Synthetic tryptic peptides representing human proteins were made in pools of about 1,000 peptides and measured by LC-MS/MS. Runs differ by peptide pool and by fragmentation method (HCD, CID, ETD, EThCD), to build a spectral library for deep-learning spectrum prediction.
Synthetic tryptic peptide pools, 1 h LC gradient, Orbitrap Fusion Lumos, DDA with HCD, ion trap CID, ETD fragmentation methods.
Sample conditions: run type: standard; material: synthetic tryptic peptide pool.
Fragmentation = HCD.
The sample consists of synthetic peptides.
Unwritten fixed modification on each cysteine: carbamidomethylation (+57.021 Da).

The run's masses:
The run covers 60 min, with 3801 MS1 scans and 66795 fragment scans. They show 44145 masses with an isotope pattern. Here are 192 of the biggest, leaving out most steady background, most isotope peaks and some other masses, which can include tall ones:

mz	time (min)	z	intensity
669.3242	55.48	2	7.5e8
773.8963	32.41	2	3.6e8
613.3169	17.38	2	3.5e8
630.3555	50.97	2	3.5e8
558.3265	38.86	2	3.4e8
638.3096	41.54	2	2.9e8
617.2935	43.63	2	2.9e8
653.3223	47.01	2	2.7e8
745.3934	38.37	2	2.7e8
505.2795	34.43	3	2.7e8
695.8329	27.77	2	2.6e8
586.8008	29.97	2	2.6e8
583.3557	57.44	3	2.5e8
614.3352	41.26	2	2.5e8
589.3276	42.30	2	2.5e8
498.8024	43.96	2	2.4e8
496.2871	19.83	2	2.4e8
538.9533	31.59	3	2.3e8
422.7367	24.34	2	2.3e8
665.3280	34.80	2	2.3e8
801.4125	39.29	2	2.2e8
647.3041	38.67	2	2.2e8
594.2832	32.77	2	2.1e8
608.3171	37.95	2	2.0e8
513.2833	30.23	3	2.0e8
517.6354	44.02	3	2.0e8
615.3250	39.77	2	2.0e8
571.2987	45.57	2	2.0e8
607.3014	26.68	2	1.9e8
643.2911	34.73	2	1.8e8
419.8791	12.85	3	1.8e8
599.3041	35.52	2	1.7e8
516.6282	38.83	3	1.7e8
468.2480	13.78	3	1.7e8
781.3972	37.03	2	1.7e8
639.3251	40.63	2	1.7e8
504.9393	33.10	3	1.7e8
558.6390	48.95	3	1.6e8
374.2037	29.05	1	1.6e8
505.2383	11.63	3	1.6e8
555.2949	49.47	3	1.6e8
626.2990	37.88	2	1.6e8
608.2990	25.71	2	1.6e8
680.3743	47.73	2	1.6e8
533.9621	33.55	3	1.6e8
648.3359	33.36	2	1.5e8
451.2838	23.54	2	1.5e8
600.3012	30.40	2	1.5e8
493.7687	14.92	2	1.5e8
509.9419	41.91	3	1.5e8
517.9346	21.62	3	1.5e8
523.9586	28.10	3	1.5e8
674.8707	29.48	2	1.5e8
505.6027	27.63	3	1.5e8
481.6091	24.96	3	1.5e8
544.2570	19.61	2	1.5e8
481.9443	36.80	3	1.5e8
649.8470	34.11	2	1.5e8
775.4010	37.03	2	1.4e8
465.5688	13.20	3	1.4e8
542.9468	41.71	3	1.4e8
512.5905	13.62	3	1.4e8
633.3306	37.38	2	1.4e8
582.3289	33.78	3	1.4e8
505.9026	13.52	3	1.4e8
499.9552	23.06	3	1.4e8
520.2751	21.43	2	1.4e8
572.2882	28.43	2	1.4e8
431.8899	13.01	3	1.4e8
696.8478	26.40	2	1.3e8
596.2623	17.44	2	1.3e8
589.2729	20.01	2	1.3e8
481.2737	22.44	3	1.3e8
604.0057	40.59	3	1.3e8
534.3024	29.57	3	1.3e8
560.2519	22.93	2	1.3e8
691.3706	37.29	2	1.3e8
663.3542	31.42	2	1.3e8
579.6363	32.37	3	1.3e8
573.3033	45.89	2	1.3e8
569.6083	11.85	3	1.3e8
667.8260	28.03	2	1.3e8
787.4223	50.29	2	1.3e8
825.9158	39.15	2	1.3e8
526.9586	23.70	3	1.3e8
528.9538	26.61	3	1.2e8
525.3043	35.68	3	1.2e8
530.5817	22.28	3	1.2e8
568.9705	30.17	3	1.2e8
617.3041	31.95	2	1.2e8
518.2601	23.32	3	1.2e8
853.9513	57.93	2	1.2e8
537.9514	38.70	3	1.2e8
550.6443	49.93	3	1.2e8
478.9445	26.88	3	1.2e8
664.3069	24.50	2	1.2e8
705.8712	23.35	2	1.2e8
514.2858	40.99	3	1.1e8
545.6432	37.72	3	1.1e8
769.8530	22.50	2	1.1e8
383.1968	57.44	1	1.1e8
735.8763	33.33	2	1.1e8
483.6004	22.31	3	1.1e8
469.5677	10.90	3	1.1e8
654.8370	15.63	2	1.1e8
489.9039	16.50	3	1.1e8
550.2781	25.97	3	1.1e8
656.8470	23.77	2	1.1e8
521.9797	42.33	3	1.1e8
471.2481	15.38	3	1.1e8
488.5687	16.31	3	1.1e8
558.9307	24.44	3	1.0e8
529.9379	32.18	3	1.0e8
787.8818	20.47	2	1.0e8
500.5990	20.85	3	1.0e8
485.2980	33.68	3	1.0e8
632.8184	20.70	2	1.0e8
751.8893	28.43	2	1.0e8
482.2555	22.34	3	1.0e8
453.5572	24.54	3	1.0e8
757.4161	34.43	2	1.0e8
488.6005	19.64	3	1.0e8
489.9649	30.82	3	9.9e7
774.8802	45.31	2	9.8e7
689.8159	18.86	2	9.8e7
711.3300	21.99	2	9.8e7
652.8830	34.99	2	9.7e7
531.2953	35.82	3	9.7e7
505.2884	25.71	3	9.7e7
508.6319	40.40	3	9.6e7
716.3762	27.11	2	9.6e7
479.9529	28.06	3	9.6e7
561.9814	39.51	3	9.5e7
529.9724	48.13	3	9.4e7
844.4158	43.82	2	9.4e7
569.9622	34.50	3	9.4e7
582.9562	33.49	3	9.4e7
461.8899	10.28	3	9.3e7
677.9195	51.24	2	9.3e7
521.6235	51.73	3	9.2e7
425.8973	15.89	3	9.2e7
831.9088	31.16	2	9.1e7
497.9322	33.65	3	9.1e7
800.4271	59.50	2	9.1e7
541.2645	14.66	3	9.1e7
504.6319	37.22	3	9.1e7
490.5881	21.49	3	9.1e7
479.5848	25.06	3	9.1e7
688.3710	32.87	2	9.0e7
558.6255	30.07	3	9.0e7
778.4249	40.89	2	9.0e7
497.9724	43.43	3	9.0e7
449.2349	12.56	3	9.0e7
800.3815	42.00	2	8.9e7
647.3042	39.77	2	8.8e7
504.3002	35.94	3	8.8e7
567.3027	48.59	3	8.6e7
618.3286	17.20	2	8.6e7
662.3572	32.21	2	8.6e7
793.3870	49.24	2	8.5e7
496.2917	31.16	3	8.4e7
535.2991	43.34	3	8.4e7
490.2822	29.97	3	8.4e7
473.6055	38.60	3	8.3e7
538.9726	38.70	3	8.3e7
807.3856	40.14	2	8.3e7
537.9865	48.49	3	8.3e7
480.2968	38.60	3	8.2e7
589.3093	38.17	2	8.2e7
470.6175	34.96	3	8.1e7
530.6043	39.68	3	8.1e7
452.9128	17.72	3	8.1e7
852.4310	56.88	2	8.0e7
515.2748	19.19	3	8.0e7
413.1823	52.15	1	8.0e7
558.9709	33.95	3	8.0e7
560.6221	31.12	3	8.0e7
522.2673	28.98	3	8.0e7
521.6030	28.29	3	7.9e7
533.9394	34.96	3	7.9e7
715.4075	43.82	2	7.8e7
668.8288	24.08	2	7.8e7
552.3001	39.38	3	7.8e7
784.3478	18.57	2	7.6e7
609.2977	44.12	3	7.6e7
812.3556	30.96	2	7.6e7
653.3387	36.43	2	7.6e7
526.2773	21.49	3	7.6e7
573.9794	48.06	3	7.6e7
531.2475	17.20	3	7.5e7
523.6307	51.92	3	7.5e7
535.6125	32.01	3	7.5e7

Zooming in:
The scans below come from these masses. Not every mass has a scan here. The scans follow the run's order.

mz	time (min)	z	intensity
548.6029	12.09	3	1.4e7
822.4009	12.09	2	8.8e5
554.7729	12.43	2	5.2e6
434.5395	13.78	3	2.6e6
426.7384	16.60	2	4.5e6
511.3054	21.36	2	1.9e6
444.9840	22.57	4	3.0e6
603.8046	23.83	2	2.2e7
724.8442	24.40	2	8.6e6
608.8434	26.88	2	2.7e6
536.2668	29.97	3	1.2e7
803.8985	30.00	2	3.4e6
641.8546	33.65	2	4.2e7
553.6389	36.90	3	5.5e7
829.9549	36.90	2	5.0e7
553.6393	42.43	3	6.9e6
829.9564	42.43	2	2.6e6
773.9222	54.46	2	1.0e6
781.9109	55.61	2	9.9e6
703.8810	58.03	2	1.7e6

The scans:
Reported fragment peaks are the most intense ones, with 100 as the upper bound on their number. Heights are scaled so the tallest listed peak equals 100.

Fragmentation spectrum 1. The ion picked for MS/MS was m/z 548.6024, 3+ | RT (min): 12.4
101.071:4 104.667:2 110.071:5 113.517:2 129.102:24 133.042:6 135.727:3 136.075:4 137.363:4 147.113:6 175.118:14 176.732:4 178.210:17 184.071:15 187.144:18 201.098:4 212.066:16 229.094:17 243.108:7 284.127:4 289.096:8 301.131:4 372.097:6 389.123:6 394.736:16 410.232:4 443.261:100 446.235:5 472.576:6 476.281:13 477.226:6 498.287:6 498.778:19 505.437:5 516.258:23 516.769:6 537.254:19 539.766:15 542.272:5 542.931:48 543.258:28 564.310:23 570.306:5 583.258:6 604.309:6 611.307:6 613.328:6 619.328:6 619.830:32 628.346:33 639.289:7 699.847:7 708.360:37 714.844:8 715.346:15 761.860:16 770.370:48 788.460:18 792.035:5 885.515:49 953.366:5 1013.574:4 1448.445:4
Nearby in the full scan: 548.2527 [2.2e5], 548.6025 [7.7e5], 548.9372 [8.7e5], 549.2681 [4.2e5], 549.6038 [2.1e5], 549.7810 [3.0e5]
Sequences that fit:
  NNCQNQPPSKSTIR [very high, 99%]
Fragment annotation:
ion	m/z
y_1	175.118
y_4	476.281
y_7	788.460
y_7 2+	394.736
y_8	885.515
y_8 2+	443.261
y_9	1013.574
y_10 2+	564.310
y_11 2+	628.346
y_12 2+	708.360
y_12 3+	472.576
b_2	229.094
b_3	389.123
y_9-H2O 2+	498.287
y_9-NH3 2+	498.778
y_11-H2O 2+	619.328
y_11-NH3 2+	619.830
y_12-NH3 2+	699.847
b_2-NH3	212.066
b_3-NH3	372.097
a_2	201.098
prec-NH3 3+	542.931
internal-QN	243.108
internal-CQ	289.096
Q immonium	101.071
C(cam) immonium	133.042
prec-NH3 3+ M+1	543.258

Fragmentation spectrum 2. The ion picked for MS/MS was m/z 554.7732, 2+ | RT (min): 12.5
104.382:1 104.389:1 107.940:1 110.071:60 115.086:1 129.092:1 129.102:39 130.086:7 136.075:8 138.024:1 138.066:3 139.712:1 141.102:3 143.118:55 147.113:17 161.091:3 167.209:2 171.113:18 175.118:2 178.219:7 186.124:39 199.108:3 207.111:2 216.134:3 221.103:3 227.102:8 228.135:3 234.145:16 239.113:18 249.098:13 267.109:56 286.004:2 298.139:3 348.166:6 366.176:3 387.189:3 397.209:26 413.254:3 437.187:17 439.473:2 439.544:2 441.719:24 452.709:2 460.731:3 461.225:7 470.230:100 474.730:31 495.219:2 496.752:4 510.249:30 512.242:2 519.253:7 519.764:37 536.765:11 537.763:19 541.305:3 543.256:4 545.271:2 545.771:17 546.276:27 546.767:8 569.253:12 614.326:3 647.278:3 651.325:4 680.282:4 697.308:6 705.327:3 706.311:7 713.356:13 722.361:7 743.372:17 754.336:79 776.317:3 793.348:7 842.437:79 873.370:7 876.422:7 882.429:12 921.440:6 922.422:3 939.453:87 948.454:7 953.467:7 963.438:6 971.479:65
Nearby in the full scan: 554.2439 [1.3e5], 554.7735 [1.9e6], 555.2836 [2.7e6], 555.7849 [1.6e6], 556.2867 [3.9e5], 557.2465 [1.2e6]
Sequences that fit:
  HEVERAPEAA [very high, 99%]
Fragment annotation:
ion	m/z
y_2	161.091
y_4	387.189
y_6	614.326
y_7	743.372
y_8	842.437
y_9	971.479
b_2	267.109
b_3	366.176
b_4	495.219
b_5	651.325
b_6	722.361
b_8	948.454
b_8 2+	474.730
b_9 2+	510.249
y_9-H2O	953.467
b_2-H2O	249.098
b_3-H2O	348.166
b_6-NH3	705.327
a_2	239.113
prec-H2O 2+	545.771
internal-APE	298.139
H immonium	110.071

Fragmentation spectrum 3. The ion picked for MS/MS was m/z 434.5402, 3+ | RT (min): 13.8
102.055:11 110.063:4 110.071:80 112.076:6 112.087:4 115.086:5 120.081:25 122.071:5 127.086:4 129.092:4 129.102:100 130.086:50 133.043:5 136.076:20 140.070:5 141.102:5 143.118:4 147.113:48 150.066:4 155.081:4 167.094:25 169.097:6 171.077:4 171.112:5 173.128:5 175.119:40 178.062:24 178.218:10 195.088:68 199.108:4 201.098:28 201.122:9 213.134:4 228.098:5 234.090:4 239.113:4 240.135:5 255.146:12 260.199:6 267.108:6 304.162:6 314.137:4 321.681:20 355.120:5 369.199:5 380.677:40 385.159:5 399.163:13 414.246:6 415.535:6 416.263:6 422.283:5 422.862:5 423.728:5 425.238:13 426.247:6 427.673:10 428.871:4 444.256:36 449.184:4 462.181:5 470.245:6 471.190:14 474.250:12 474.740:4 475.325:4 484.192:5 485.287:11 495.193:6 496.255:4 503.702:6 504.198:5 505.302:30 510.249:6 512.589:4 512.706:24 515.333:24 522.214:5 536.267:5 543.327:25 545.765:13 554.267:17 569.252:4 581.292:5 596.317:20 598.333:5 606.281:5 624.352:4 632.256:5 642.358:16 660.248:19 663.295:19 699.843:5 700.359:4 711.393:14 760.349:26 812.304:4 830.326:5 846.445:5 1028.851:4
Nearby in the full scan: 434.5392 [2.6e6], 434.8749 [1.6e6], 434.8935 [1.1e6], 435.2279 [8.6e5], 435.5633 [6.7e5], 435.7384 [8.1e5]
Sequences that fit:
  GHCTGFHGSTLK [very high, 99%]
Fragment annotation:
ion	m/z
y_1	147.113
y_2	260.199
y_5	505.302
y_6	642.358
y_6 2+	321.681
y_8	846.445
y_8 2+	423.728
y_9 2+	474.250
y_10 2+	554.267
y_11 3+	415.535
b_2	195.088
b_3	355.120
b_3 2+	178.062
b_6	660.248
b_7 2+	399.163
b_8 2+	427.673
b_9 2+	471.190
y_1-H2O	129.102
y_1-NH3	130.086
y_6-H2O	624.352
y_10-NH3 2+	545.765
b_9-H2O 2+	462.181
b_10-H2O 2+	512.706
b_11-H2O 2+	569.252
a_2	167.094
a_6	632.256
prec-NH3 3+	428.871
H immonium	110.071
F immonium	120.081
C(cam) immonium	133.043

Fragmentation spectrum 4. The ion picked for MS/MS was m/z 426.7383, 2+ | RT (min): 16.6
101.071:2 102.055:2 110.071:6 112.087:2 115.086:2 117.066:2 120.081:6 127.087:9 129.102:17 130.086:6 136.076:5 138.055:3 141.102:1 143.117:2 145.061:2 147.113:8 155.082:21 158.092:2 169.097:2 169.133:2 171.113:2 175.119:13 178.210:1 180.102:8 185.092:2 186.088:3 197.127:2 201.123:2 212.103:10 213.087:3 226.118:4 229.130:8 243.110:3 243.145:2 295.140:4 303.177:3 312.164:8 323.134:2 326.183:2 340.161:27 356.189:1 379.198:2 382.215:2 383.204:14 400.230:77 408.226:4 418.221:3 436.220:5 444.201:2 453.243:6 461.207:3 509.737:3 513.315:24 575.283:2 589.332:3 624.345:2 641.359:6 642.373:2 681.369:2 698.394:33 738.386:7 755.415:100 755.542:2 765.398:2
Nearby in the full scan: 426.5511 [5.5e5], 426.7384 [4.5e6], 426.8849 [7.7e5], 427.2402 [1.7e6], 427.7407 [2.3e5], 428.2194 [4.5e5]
Sequences that fit:
  PGGQLPGAR [very high, 99%]
Fragment annotation:
ion	m/z
y_1	175.119
y_3	303.177
y_4	400.230
y_5	513.315
y_7	698.394
y_8	755.415
b_2	155.082
b_3	212.103
b_4	340.161
b_5	453.243
y_1-NH3	158.092
y_2-NH3	229.130
y_4-H2O	382.215
y_4-NH3	383.204
y_6-NH3	624.345
y_7-NH3	681.369
y_8-NH3	738.386
b_4-NH3	323.134
b_5-NH3	436.220
a_2	127.087
a_4	312.164
prec-NH3 2+	418.221
internal-GQ	186.088
internal-PGA	226.118
internal-GGQ	243.110
internal-GGQL	356.189
Q immonium	101.071
R-NH3 immonium	112.087

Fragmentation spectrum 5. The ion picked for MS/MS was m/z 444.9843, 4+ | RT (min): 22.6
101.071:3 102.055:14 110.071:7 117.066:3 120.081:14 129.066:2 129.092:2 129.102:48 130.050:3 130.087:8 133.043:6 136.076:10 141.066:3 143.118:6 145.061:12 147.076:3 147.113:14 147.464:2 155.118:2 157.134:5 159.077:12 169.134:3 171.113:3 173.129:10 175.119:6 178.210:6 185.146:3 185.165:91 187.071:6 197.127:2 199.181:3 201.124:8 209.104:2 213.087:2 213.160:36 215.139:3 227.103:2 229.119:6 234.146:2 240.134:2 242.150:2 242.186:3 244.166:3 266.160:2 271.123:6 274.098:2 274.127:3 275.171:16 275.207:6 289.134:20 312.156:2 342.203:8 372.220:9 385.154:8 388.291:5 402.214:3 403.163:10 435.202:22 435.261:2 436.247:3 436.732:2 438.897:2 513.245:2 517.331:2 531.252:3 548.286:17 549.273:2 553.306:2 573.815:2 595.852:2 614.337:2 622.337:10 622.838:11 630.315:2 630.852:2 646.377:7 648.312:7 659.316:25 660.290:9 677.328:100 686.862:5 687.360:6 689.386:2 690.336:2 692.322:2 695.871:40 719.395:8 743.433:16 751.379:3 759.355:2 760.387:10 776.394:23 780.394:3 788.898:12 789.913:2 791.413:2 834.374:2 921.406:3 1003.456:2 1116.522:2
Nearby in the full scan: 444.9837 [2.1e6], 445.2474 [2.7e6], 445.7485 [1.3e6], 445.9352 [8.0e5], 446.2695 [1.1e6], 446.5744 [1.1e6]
Sequences that fit:
  LSGEFSRQEPEELKK [very high, 99%]
Fragment annotation:
ion	m/z
y_1	147.113
y_2	275.207
y_3	388.291
y_4	517.331
y_5	646.377
y_6	743.433
y_6 2+	372.220
y_7 2+	436.732
y_10 2+	622.337
y_11 2+	695.871
y_12 2+	760.387
y_13 2+	788.898
b_2	201.124
y_1-H2O	129.102
y_1-NH3	130.087
y_11-H2O 2+	686.862
y_11-NH3 2+	687.360
y_12-H2O 2+	751.379
y_13-NH3 2+	780.394
b_3-H2O	240.134
a_2	173.129
Q immonium	101.071
E immonium	102.055
F immonium	120.081
y_10 2+ M+1	622.838

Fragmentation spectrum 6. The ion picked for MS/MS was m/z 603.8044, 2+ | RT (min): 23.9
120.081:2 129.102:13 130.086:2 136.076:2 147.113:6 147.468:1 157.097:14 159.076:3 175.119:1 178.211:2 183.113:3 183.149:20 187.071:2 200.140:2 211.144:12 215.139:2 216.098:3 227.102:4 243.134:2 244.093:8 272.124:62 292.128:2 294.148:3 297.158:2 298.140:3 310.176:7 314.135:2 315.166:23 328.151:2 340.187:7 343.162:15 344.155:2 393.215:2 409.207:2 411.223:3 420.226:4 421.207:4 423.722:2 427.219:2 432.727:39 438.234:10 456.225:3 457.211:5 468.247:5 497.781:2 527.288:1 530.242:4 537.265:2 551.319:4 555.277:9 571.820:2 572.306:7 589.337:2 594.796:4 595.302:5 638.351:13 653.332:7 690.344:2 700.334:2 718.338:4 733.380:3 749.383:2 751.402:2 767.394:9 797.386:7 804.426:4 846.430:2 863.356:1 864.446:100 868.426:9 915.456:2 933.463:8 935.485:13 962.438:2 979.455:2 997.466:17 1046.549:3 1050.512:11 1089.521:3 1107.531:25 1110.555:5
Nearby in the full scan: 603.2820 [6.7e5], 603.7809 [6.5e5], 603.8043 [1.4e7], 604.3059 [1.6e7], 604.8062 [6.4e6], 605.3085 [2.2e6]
Sequences that fit:
  VGDAPESIQYK [very high, 99%]
Fragment annotation:
ion	m/z
y_1	147.113
y_2	310.176
y_3	438.234
y_4	551.319
y_5	638.351
y_6	767.394
y_7	864.446
y_7 2+	432.727
y_8	935.485
y_8 2+	468.247
y_9	1050.512
y_10	1107.531
b_2	157.097
b_3	272.124
b_4	343.162
y_1-NH3	130.086
y_3-H2O	420.226
y_3-NH3	421.207
y_6-H2O	749.383
y_7-H2O	846.430
y_7-H2O 2+	423.722
y_10-H2O	1089.521
a_2	129.102
a_4	315.166
prec-H2O 2+	594.796
internal-DA-CO	159.076
internal-DA	187.071
internal-PE	227.102
internal-GDA	244.093
internal-QY	292.128
internal-APE	298.140
internal-PES	314.135
internal-PESI	427.219
internal-PESIQ	555.277
internal-PESIQY	718.338
Y immonium	136.076
prec-H2O 2+ M+1	595.302

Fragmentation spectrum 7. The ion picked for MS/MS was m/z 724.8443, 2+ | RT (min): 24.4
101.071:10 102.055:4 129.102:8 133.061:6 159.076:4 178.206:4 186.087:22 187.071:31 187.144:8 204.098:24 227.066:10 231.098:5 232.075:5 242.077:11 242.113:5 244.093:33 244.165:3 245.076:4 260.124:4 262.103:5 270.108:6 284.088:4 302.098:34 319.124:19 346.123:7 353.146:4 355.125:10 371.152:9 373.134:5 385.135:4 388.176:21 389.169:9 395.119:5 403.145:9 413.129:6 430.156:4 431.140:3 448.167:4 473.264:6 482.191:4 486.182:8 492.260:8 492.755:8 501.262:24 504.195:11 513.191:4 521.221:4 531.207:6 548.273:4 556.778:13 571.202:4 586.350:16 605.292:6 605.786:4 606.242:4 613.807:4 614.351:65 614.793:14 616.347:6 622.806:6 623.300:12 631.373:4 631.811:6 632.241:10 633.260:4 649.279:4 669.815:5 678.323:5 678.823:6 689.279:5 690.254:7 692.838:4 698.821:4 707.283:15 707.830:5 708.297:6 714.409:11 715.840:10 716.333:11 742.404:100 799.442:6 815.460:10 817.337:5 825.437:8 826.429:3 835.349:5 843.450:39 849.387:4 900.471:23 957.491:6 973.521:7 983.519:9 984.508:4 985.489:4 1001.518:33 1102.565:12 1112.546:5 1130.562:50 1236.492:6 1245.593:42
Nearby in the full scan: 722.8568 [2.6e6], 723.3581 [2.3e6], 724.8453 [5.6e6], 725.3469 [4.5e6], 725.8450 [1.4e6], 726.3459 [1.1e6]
Sequences that fit:
  ACRLLQTGTEDQG [very high, 99%]
Fragment annotation:
ion	m/z
y_2	204.098
y_3	319.124
y_4	448.167
y_6	606.242
y_7	707.283
y_8	835.349
b_2	232.075
b_3	388.176
b_4	501.262
b_5	614.351
b_6	742.404
b_7	843.450
b_8	900.471
b_9	1001.518
b_10	1130.562
b_11	1245.593
b_11 2+	623.300
y_2-H2O	186.087
y_2-NH3	187.071
y_3-NH3	302.098
y_4-H2O	430.156
y_4-NH3	431.140
y_5-H2O	531.207
y_7-H2O	689.279
y_7-NH3	690.254
y_8-H2O	817.337
b_3-NH3	371.152
b_7-H2O	825.437
b_7-NH3	826.429
b_9-H2O	983.519
b_9-H2O 2+	492.260
b_9-NH3 2+	492.755
b_10-H2O	1112.546
b_10-H2O 2+	556.778
b_11-NH3 2+	614.793
b_12-H2O 2+	678.323
b_12-NH3 2+	678.823
a_4	473.264
a_5	586.350
a_6	714.409
a_7	815.460
a_9	973.521
a_10	1102.565
prec-H2O 2+	715.840
prec-NH3 2+	716.333
internal-TG	159.076
internal-ED-H2O	227.066
internal-TE	231.098
internal-TGT-H2O	242.113
internal-DQ	244.093
internal-ED	245.076
internal-TGT	260.124
internal-TED	346.123
internal-EDQ-H2O	355.125
internal-EDQ	373.134
internal-TGTE	389.169
internal-GTED	403.145
Q immonium	101.071
E immonium	102.055
y_7 M+1	708.297
b_9-H2O M+1	984.508

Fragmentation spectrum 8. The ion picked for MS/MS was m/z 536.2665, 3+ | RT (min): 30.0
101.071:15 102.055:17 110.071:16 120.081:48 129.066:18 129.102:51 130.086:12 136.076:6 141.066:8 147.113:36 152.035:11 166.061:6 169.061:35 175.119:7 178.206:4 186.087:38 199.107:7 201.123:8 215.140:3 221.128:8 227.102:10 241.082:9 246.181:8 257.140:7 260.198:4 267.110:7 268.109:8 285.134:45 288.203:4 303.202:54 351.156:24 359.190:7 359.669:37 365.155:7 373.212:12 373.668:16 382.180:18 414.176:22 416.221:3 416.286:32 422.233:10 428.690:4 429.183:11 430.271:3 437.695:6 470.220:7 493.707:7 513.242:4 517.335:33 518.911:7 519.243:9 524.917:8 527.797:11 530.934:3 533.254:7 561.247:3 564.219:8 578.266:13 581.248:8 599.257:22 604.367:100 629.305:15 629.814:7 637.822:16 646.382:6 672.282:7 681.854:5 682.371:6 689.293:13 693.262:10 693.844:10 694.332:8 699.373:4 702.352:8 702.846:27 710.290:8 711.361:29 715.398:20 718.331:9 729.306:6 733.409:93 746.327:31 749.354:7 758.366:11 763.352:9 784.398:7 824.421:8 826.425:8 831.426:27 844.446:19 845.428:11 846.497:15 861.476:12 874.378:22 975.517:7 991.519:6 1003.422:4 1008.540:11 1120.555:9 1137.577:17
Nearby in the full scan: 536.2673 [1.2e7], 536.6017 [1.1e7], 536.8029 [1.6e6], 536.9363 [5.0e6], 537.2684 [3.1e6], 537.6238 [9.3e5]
Sequences that fit:
  GQFHEFQESTIGVK [very high, 99%]
Fragment annotation:
ion	m/z
y_1	147.113
y_2	246.181
y_3	303.202
y_4	416.286
y_5	517.335
y_6	604.367
y_7	733.409
y_8	861.476
y_9	1008.540
y_10	1137.577
y_11 2+	637.822
y_12 2+	711.361
b_2	186.087
b_4	470.220
b_5	599.257
b_6	746.327
b_6 2+	373.668
b_7	874.378
b_7 2+	437.695
b_8	1003.422
y_1-H2O	129.102
y_1-NH3	130.086
y_7-H2O	715.398
y_8-NH3	844.446
y_8-H2O 2+	422.233
y_9-NH3	991.519
y_10-NH3	1120.555
y_11-NH3 2+	629.305
y_12-H2O 2+	702.352
y_12-NH3 2+	702.846
b_2-NH3	169.061
b_5-H2O	581.248
b_6-NH3	729.306
b_6-NH3 2+	365.155
b_7-H2O 2+	428.690
b_7-NH3 2+	429.183
b_8-NH3 2+	493.707
a_6	718.331
internal-TI	215.140
internal-FH-CO	257.140
internal-HE	267.110
internal-FH	285.134
internal-STIG	359.190
internal-FHE	414.176
internal-FHEF	561.247
Q immonium	101.071
E immonium	102.055
H immonium	110.071
F immonium	120.081
y_11-NH3 2+ M+1	629.814

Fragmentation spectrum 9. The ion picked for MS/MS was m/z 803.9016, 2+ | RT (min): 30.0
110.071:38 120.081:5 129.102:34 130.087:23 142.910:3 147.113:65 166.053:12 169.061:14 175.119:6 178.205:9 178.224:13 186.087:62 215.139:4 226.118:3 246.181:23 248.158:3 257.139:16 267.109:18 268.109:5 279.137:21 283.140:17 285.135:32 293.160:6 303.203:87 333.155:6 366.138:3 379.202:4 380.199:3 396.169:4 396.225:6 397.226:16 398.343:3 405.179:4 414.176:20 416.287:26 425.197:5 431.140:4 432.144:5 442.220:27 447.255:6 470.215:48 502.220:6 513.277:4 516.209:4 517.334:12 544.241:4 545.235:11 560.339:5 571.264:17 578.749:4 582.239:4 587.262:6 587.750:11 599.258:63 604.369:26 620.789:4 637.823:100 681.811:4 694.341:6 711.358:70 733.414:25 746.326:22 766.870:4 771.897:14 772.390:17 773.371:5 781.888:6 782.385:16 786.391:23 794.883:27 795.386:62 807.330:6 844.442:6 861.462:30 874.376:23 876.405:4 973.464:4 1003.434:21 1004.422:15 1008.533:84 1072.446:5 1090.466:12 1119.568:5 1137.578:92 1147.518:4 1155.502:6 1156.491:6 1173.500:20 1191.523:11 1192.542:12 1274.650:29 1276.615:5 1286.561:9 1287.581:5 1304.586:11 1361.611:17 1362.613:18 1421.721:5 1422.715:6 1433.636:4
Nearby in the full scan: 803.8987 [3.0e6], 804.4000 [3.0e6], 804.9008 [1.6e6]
The same neutral mass as scan 8, at another charge and at about the same time. Recurring here: scan 8's y_5, y_6, y_7, y_8, y_9, y_10, y_11 2+ and y_12 2+.
Sequences that fit:
  GQFHEFQESTIGVK [very high, 99%]
Fragment annotation:
ion	m/z
y_1	147.113
y_2	246.181
y_3	303.203
y_4	416.287
y_5	517.334
y_6	604.369
y_7	733.414
y_8	861.462
y_9	1008.533
y_10	1137.578
y_11	1274.650
y_11 2+	637.823
y_12	1421.721
y_12 2+	711.358
b_2	186.087
b_3	333.155
b_4	470.215
b_5	599.258
b_6	746.326
b_7	874.376
b_8	1003.434
b_8 2+	502.220
b_9	1090.466
b_10	1191.523
b_11	1304.586
b_12	1361.611
y_1-H2O	129.102
y_1-NH3	130.087
y_8-NH3	844.442
y_10-H2O	1119.568
y_13-NH3 2+	766.870
b_2-NH3	169.061
b_5-NH3	582.239
b_9-H2O	1072.446
b_10-H2O	1173.500
b_10-NH3 2+	587.750
b_11-NH3	1287.581
a_4	442.220
a_5	571.264
prec-H2O 2+	794.883
prec-NH3 2+	795.386
internal-TI	215.139
internal-FH-CO	257.139
internal-HE	267.109
internal-FH	285.135
internal-FHE-H2O	396.169
internal-EFQ	405.179
internal-FHE	414.176
H immonium	110.071
F immonium	120.081
internal-HE M+1	268.109
b_8 M+1	1004.422
b_10 M+1	1192.542
b_12 M+1	1362.613
y_12 M+1	1422.715

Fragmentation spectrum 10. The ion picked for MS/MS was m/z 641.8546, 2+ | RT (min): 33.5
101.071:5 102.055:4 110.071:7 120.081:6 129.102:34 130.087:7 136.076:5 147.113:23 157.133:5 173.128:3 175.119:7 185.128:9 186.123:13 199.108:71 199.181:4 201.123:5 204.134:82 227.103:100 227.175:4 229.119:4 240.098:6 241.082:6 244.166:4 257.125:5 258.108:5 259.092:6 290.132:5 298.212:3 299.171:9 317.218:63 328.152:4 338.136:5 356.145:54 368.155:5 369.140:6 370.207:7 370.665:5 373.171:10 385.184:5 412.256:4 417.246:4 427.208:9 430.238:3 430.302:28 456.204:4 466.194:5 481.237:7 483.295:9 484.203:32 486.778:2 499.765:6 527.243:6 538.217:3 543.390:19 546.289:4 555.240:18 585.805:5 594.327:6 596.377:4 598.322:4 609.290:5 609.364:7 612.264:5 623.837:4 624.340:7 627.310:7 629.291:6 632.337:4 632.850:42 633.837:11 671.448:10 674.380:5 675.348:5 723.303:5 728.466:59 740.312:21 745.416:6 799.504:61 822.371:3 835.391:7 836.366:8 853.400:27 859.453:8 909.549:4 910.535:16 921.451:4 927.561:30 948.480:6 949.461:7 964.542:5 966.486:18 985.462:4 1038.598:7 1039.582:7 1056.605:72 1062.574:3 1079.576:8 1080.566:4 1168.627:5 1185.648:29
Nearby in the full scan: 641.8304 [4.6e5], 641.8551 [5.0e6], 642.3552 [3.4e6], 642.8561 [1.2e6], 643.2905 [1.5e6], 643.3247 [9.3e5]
Sequences that fit:
  PEEQAGQLLLGK [very high, 99%]
Fragment annotation:
ion	m/z
y_1	147.113
y_2	204.134
y_3	317.218
y_4	430.302
y_5	543.390
y_6	671.448
y_7	728.466
y_8	799.504
y_9	927.561
y_10	1056.605
y_11	1185.648
b_2	227.103
b_3	356.145
b_4	484.203
b_5	555.240
b_6	612.264
b_8	853.400
b_9	966.486
b_10	1079.576
y_1-H2O	129.102
y_1-NH3	130.087
y_2-H2O	186.123
y_9-NH3	910.535
y_10-H2O	1038.598
y_10-NH3	1039.582
y_11-NH3	1168.627
b_3-H2O	338.136
b_4-H2O	466.194
b_5-NH3	538.217
b_8-H2O	835.391
b_9-H2O	948.480
b_9-NH3	949.461
a_2	199.108
a_3	328.152
a_4	456.204
a_5	527.243
prec-H2O 2+	632.850
internal-LL-CO	199.181
internal-LL	227.175
internal-EQ-H2O	240.098
internal-EE-H2O	241.082
internal-QAG	257.125
internal-EQ	258.108
internal-EE	259.092
internal-GQL	299.171
internal-AGQL	370.207
internal-QAGQ	385.184
internal-GQLL	412.256
Q immonium	101.071
E immonium	102.055
b_10 M+1	1080.566

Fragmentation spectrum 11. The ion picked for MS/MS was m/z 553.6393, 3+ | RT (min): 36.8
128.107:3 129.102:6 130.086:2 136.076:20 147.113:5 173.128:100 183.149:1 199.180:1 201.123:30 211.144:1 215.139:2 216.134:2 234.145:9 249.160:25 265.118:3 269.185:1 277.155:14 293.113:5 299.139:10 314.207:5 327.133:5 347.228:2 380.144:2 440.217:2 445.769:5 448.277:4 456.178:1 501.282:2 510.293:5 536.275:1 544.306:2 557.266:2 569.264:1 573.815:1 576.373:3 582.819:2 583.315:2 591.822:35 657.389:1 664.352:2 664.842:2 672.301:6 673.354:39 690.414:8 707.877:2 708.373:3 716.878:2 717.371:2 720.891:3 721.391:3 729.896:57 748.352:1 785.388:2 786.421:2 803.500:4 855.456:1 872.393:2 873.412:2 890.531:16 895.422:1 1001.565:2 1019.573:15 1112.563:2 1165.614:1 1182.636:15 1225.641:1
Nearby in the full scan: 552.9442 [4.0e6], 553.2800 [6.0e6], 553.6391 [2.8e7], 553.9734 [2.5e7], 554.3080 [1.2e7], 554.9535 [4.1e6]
Sequences that fit:
  SILYYESLNKTLSK [very high, 99%]
Fragment annotation:
ion	m/z
y_1	147.113
y_2	234.145
y_3	347.228
y_4	448.277
y_5	576.373
y_6	690.414
y_7	803.500
y_8	890.531
y_8 2+	445.769
y_9	1019.573
y_9 2+	510.293
y_10	1182.636
y_10 2+	591.822
y_11 2+	673.354
y_12 2+	729.896
b_2	201.123
b_3	314.207
y_1-H2O	129.102
y_1-NH3	130.086
y_2-H2O	216.134
y_9-H2O	1001.565
y_9-H2O 2+	501.282
y_10-NH3	1165.614
y_10-H2O 2+	582.819
y_10-NH3 2+	583.315
y_11-H2O 2+	664.352
y_11-NH3 2+	664.842
y_12-H2O 2+	720.891
a_2	173.128
internal-TL	215.139
internal-LY-CO	249.160
internal-YE-CO	265.118
internal-LY	277.155
internal-YE	293.113
internal-YY-CO	299.139
internal-YY	327.133
internal-YES	380.144
internal-LYY	440.217
internal-YYE	456.178
internal-LYYE	569.264
Y immonium	136.076
y_12-H2O 2+ M+1	721.391

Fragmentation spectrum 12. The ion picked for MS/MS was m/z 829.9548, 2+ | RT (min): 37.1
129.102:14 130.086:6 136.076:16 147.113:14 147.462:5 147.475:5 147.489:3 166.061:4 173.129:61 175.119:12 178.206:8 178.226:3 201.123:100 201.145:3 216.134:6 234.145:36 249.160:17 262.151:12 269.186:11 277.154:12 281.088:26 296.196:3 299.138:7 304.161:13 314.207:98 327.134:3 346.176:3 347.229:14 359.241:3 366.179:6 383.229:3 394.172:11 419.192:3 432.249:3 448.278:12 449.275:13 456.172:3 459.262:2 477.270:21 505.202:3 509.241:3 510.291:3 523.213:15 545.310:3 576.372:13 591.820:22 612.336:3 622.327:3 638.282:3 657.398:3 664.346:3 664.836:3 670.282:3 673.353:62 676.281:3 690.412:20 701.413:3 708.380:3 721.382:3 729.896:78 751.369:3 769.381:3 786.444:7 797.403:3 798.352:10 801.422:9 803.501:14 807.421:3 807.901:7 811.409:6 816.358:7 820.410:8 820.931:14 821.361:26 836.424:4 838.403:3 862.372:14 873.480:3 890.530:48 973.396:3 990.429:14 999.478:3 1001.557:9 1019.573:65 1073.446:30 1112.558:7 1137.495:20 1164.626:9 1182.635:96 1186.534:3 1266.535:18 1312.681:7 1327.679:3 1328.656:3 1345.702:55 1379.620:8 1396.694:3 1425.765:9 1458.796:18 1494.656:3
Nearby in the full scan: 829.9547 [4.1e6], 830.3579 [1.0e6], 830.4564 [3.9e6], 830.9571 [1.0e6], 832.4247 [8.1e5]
The same neutral mass as scan 11, in a different charge state and at about the same time. Shared peaks include that scan's y_7, y_8, y_9, y_9 2+, y_10, y_10 2+, y_11 2+ and y_12 2+.
Sequences that fit:
  SILYYESLNKTLSK [very high, 99%]
Fragment annotation:
ion	m/z
y_1	147.113
y_2	234.145
y_3	347.229
y_4	448.278
y_5	576.372
y_6	690.412
y_7	803.501
y_8	890.530
y_9	1019.573
y_9 2+	510.291
y_10	1182.635
y_10 2+	591.820
y_11	1345.702
y_11 2+	673.353
y_12	1458.796
y_12 2+	729.896
y_13 2+	786.444
b_2	201.123
b_3	314.207
b_4	477.270
b_6	769.381
b_11	1312.681
b_12	1425.765
y_1-H2O	129.102
y_1-NH3	130.086
y_2-H2O	216.134
y_9-H2O	1001.557
y_10-H2O	1164.626
y_11-H2O	1327.679
y_11-H2O 2+	664.346
y_11-NH3 2+	664.836
y_12-NH3 2+	721.382
b_3-H2O	296.196
b_4-H2O	459.262
b_5-H2O	622.327
b_6-H2O	751.369
b_7-H2O	838.403
a_2	173.129
a_4	449.275
internal-LY-CO	249.160
internal-LY	277.154
internal-YY-CO	299.138
internal-YY	327.134
internal-YYE	456.172
Y immonium	136.076

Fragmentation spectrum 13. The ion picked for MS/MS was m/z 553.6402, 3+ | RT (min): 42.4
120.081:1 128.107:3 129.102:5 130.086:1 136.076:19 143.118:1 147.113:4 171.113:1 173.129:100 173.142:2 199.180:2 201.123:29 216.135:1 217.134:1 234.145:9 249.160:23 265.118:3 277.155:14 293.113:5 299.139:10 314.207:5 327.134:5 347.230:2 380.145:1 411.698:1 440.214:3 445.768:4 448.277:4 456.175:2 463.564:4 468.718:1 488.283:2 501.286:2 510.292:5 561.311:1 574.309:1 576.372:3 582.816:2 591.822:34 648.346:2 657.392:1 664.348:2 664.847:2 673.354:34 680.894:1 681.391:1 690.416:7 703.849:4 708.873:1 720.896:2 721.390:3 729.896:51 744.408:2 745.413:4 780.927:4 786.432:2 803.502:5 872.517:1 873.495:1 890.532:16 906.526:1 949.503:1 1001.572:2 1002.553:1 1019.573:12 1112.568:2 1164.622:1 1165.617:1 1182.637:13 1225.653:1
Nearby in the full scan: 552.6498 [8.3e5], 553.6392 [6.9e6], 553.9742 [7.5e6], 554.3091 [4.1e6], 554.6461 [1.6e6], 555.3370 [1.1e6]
Same precursor as scan 11, but 6 min later. Shared peaks include scan 11's y_8, y_8 2+, y_9, y_9 2+, y_10, y_10 2+, y_11 2+ and y_12 2+.
Sequences that fit:
  SILYYESLNKTLSK [very high, 99%]
Fragment annotation:
ion	m/z
y_1	147.113
y_2	234.145
y_3	347.230
y_4	448.277
y_5	576.372
y_6	690.416
y_7	803.502
y_8	890.532
y_8 2+	445.768
y_9	1019.573
y_9 2+	510.292
y_10	1182.637
y_10 2+	591.822
y_11 2+	673.354
y_12 2+	729.896
y_13 2+	786.432
b_2	201.123
b_3	314.207
y_1-H2O	129.102
y_1-NH3	130.086
y_2-H2O	216.135
y_8-H2O	872.517
y_9-H2O	1001.572
y_9-NH3	1002.553
y_9-H2O 2+	501.286
y_10-H2O	1164.622
y_10-NH3	1165.617
y_10-H2O 2+	582.816
y_11-H2O 2+	664.348
y_11-NH3 2+	664.847
y_12-H2O 2+	720.896
a_2	173.129
internal-LY-CO	249.160
internal-YE-CO	265.118
internal-LY	277.155
internal-YE	293.113
internal-YY-CO	299.139
internal-YY	327.134
internal-YES	380.145
internal-LYY	440.214
internal-YYE	456.175
Y immonium	136.076
y_12-H2O 2+ M+1	721.390

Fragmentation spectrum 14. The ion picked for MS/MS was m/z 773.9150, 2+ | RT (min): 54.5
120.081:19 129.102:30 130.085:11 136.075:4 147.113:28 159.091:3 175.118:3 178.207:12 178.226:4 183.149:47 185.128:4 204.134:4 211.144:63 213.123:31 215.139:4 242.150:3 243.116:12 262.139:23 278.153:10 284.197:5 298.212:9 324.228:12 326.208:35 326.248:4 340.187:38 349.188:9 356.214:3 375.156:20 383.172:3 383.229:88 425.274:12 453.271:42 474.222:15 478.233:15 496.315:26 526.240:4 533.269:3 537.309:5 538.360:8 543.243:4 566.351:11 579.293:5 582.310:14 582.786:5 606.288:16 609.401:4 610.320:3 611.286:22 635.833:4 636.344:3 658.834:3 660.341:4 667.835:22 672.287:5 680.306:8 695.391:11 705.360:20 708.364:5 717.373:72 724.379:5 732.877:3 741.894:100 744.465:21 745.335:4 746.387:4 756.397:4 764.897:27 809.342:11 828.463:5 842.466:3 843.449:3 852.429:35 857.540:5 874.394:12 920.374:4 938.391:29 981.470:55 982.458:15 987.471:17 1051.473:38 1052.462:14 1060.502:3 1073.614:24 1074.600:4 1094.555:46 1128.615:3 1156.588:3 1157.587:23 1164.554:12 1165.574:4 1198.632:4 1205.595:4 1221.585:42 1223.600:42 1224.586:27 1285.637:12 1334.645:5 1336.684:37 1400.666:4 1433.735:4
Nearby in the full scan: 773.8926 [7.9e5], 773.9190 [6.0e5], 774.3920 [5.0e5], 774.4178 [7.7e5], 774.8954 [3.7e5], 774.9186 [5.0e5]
Sequences that fit:
  PLEILEFVQEAMK [very high, 98%]
Fragment annotation:
ion	m/z
y_1	147.113
y_2	278.153
y_3	349.188
y_4	478.233
y_5	606.288
y_6	705.360
y_7	852.429
y_8	981.470
y_9	1094.555
y_11	1336.684
b_2	211.144
b_3	340.187
b_4	453.271
b_5	566.351
b_6	695.391
b_7	842.466
b_10	1198.632
y_1-H2O	129.102
y_1-NH3	130.085
a_2	183.149
a_4	425.274
a_5	538.360
internal-LEI	356.214
F immonium	120.081
y_8 M+1	982.458

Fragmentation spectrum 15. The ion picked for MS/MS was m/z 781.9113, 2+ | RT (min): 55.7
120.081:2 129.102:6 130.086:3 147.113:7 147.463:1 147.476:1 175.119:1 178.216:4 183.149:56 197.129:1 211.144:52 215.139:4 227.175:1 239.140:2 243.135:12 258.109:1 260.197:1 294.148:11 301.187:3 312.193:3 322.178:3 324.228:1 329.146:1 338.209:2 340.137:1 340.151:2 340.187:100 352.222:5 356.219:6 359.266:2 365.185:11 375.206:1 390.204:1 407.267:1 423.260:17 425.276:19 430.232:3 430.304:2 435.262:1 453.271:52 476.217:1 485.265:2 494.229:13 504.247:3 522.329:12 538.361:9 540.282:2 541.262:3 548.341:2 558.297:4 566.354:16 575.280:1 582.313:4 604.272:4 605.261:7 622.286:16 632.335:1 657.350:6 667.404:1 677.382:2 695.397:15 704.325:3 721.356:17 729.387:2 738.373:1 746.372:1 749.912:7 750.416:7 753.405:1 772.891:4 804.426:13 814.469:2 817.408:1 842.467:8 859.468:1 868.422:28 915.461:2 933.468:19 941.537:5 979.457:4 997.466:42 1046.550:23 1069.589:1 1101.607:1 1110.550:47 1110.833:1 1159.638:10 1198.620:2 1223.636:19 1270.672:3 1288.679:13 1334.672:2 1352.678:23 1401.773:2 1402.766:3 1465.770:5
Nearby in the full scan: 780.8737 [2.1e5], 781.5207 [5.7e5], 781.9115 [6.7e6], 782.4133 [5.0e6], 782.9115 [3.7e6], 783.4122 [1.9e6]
Against scan 14, this peptide measures about 15.99 Da heavier. The peaks in common include that scan's b_2, b_3, b_4, b_5, b_6, b_7 and y_1. Shifted by that mass: scan 14's y_2 to 294.148, y_3 to 365.185, y_4 to 494.229, y_5 to 622.286, y_6 to 721.356.
Sequences that fit:
  PLEILEFVQEAM(ox)K [very high, 99%]
Fragment annotation:
ion	m/z
y_1	147.113
y_2	294.148
y_3	365.185
y_4	494.229
y_5	622.286
y_6	721.356
y_7	868.422
y_8	997.466
y_9	1110.550
y_10	1223.636
y_11	1352.678
y_12	1465.770
b_2	211.144
b_3	340.187
b_4	453.271
b_5	566.354
b_6	695.397
b_7	842.467
b_8	941.537
b_9	1069.589
y_1-H2O	129.102
y_1-NH3	130.086
y_3-CH4SO	301.187
y_4-CH4SO	430.232
y_4-H2O	476.217
y_5-CH4SO	558.297
y_5-H2O	604.272
y_5-NH3	605.261
y_6-CH4SO	657.350
y_6-NH3	704.325
y_7-CH4SO	804.426
y_8-CH4SO	933.468
y_8-H2O	979.457
y_9-CH4SO	1046.550
y_10-CH4SO	1159.638
y_11-CH4SO	1288.679
y_11-H2O	1334.672
y_12-CH4SO	1401.773
b_3-H2O	322.178
b_4-H2O	435.262
b_5-H2O	548.341
b_6-H2O	677.382
a_2	183.149
a_3	312.193
a_4	425.276
a_5	538.361
a_6	667.404
a_7	814.469
prec-CH4SO 2+	749.912
internal-LE-CO	215.139
internal-IL	227.175
internal-LE	243.135
internal-QE	258.109
internal-QEA	329.146
internal-LEI-H2O	338.209
internal-LEI	356.219
internal-FVQ	375.206
internal-LEF	390.204
internal-EILE	485.265
internal-EFVQ	504.247
F immonium	120.081
prec-CH4SO 2+ M+1	750.416
y_12-CH4SO M+1	1402.766

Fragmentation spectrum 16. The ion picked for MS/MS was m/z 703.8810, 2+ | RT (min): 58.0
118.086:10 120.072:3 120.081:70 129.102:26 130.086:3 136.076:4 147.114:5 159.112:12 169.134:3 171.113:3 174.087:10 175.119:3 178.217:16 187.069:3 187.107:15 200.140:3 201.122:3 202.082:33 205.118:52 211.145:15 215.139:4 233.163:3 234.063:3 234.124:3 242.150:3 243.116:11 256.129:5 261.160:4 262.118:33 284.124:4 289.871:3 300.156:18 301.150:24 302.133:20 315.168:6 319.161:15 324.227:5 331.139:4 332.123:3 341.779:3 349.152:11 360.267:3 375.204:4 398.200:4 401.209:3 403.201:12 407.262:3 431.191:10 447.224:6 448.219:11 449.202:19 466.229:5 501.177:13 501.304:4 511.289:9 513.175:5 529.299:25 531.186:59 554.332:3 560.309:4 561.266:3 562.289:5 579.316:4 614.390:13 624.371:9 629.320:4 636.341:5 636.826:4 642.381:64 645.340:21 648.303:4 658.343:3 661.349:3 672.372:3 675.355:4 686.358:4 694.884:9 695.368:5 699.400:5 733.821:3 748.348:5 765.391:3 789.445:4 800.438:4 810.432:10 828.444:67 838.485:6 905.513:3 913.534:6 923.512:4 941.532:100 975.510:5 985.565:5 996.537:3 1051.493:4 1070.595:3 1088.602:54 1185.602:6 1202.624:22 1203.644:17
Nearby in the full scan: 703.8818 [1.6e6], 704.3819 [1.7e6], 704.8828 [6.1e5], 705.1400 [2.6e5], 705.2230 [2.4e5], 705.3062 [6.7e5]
Sequences that fit:
  KADTLIGEIFNSV [very high, 99%]
Fragment annotation:
ion	m/z
y_1	118.086
y_2	205.118
y_3	319.161
y_4	466.229
y_5	579.316
b_2	200.140
b_3	315.168
b_5	529.299
b_6	642.381
b_7	699.400
b_8	828.444
b_9	941.532
b_10	1088.602
b_11	1202.624
b_12 2+	645.340
y_2-H2O	187.107
y_3-H2O	301.150
y_3-NH3	302.133
y_4-H2O	448.219
y_4-NH3	449.202
y_5-NH3	562.289
y_7-NH3	748.348
b_4-H2O	398.200
b_5-H2O	511.289
b_6-H2O	624.371
b_8-H2O	810.432
b_9-H2O	923.512
b_10-H2O	1070.595
b_11-NH3	1185.602
b_12-H2O 2+	636.341
b_12-NH3 2+	636.826
a_5	501.304
a_6	614.390
a_9	913.534
prec-H2O 2+	694.884
prec-NH3 2+	695.368
internal-IG	171.113
internal-NS-CO	174.087
internal-AD	187.069
internal-NS	202.082
internal-TL	215.139
internal-IF-CO	233.163
internal-FN-CO	234.124
internal-IF	261.160
internal-FN	262.118
internal-IGE	300.156
internal-FNS-H2O	331.139
internal-FNS	349.152
internal-IFN	375.204
internal-ADTL	401.209
internal-GEIF	447.224
F immonium	120.081
b_11 M+1	1203.644

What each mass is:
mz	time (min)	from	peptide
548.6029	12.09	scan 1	NNCQNQPPSKSTIR
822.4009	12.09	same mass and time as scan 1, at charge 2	NNCQNQPPSKSTIR
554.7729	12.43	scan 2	HEVERAPEAA
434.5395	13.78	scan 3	GHCTGFHGSTLK
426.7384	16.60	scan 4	PGGQLPGAR
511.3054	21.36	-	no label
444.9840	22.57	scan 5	LSGEFSRQEPEELKK
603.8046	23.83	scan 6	VGDAPESIQYK
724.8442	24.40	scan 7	ACRLLQTGTEDQG
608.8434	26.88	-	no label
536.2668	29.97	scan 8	GQFHEFQESTIGVK
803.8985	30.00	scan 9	GQFHEFQESTIGVK
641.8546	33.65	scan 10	PEEQAGQLLLGK
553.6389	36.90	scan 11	SILYYESLNKTLSK
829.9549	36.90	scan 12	SILYYESLNKTLSK
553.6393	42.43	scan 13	SILYYESLNKTLSK
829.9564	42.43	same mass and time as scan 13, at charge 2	SILYYESLNKTLSK
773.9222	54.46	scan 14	PLEILEFVQEAMK
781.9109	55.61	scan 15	PLEILEFVQEAM(ox)K
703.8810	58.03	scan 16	KADTLIGEIFNSV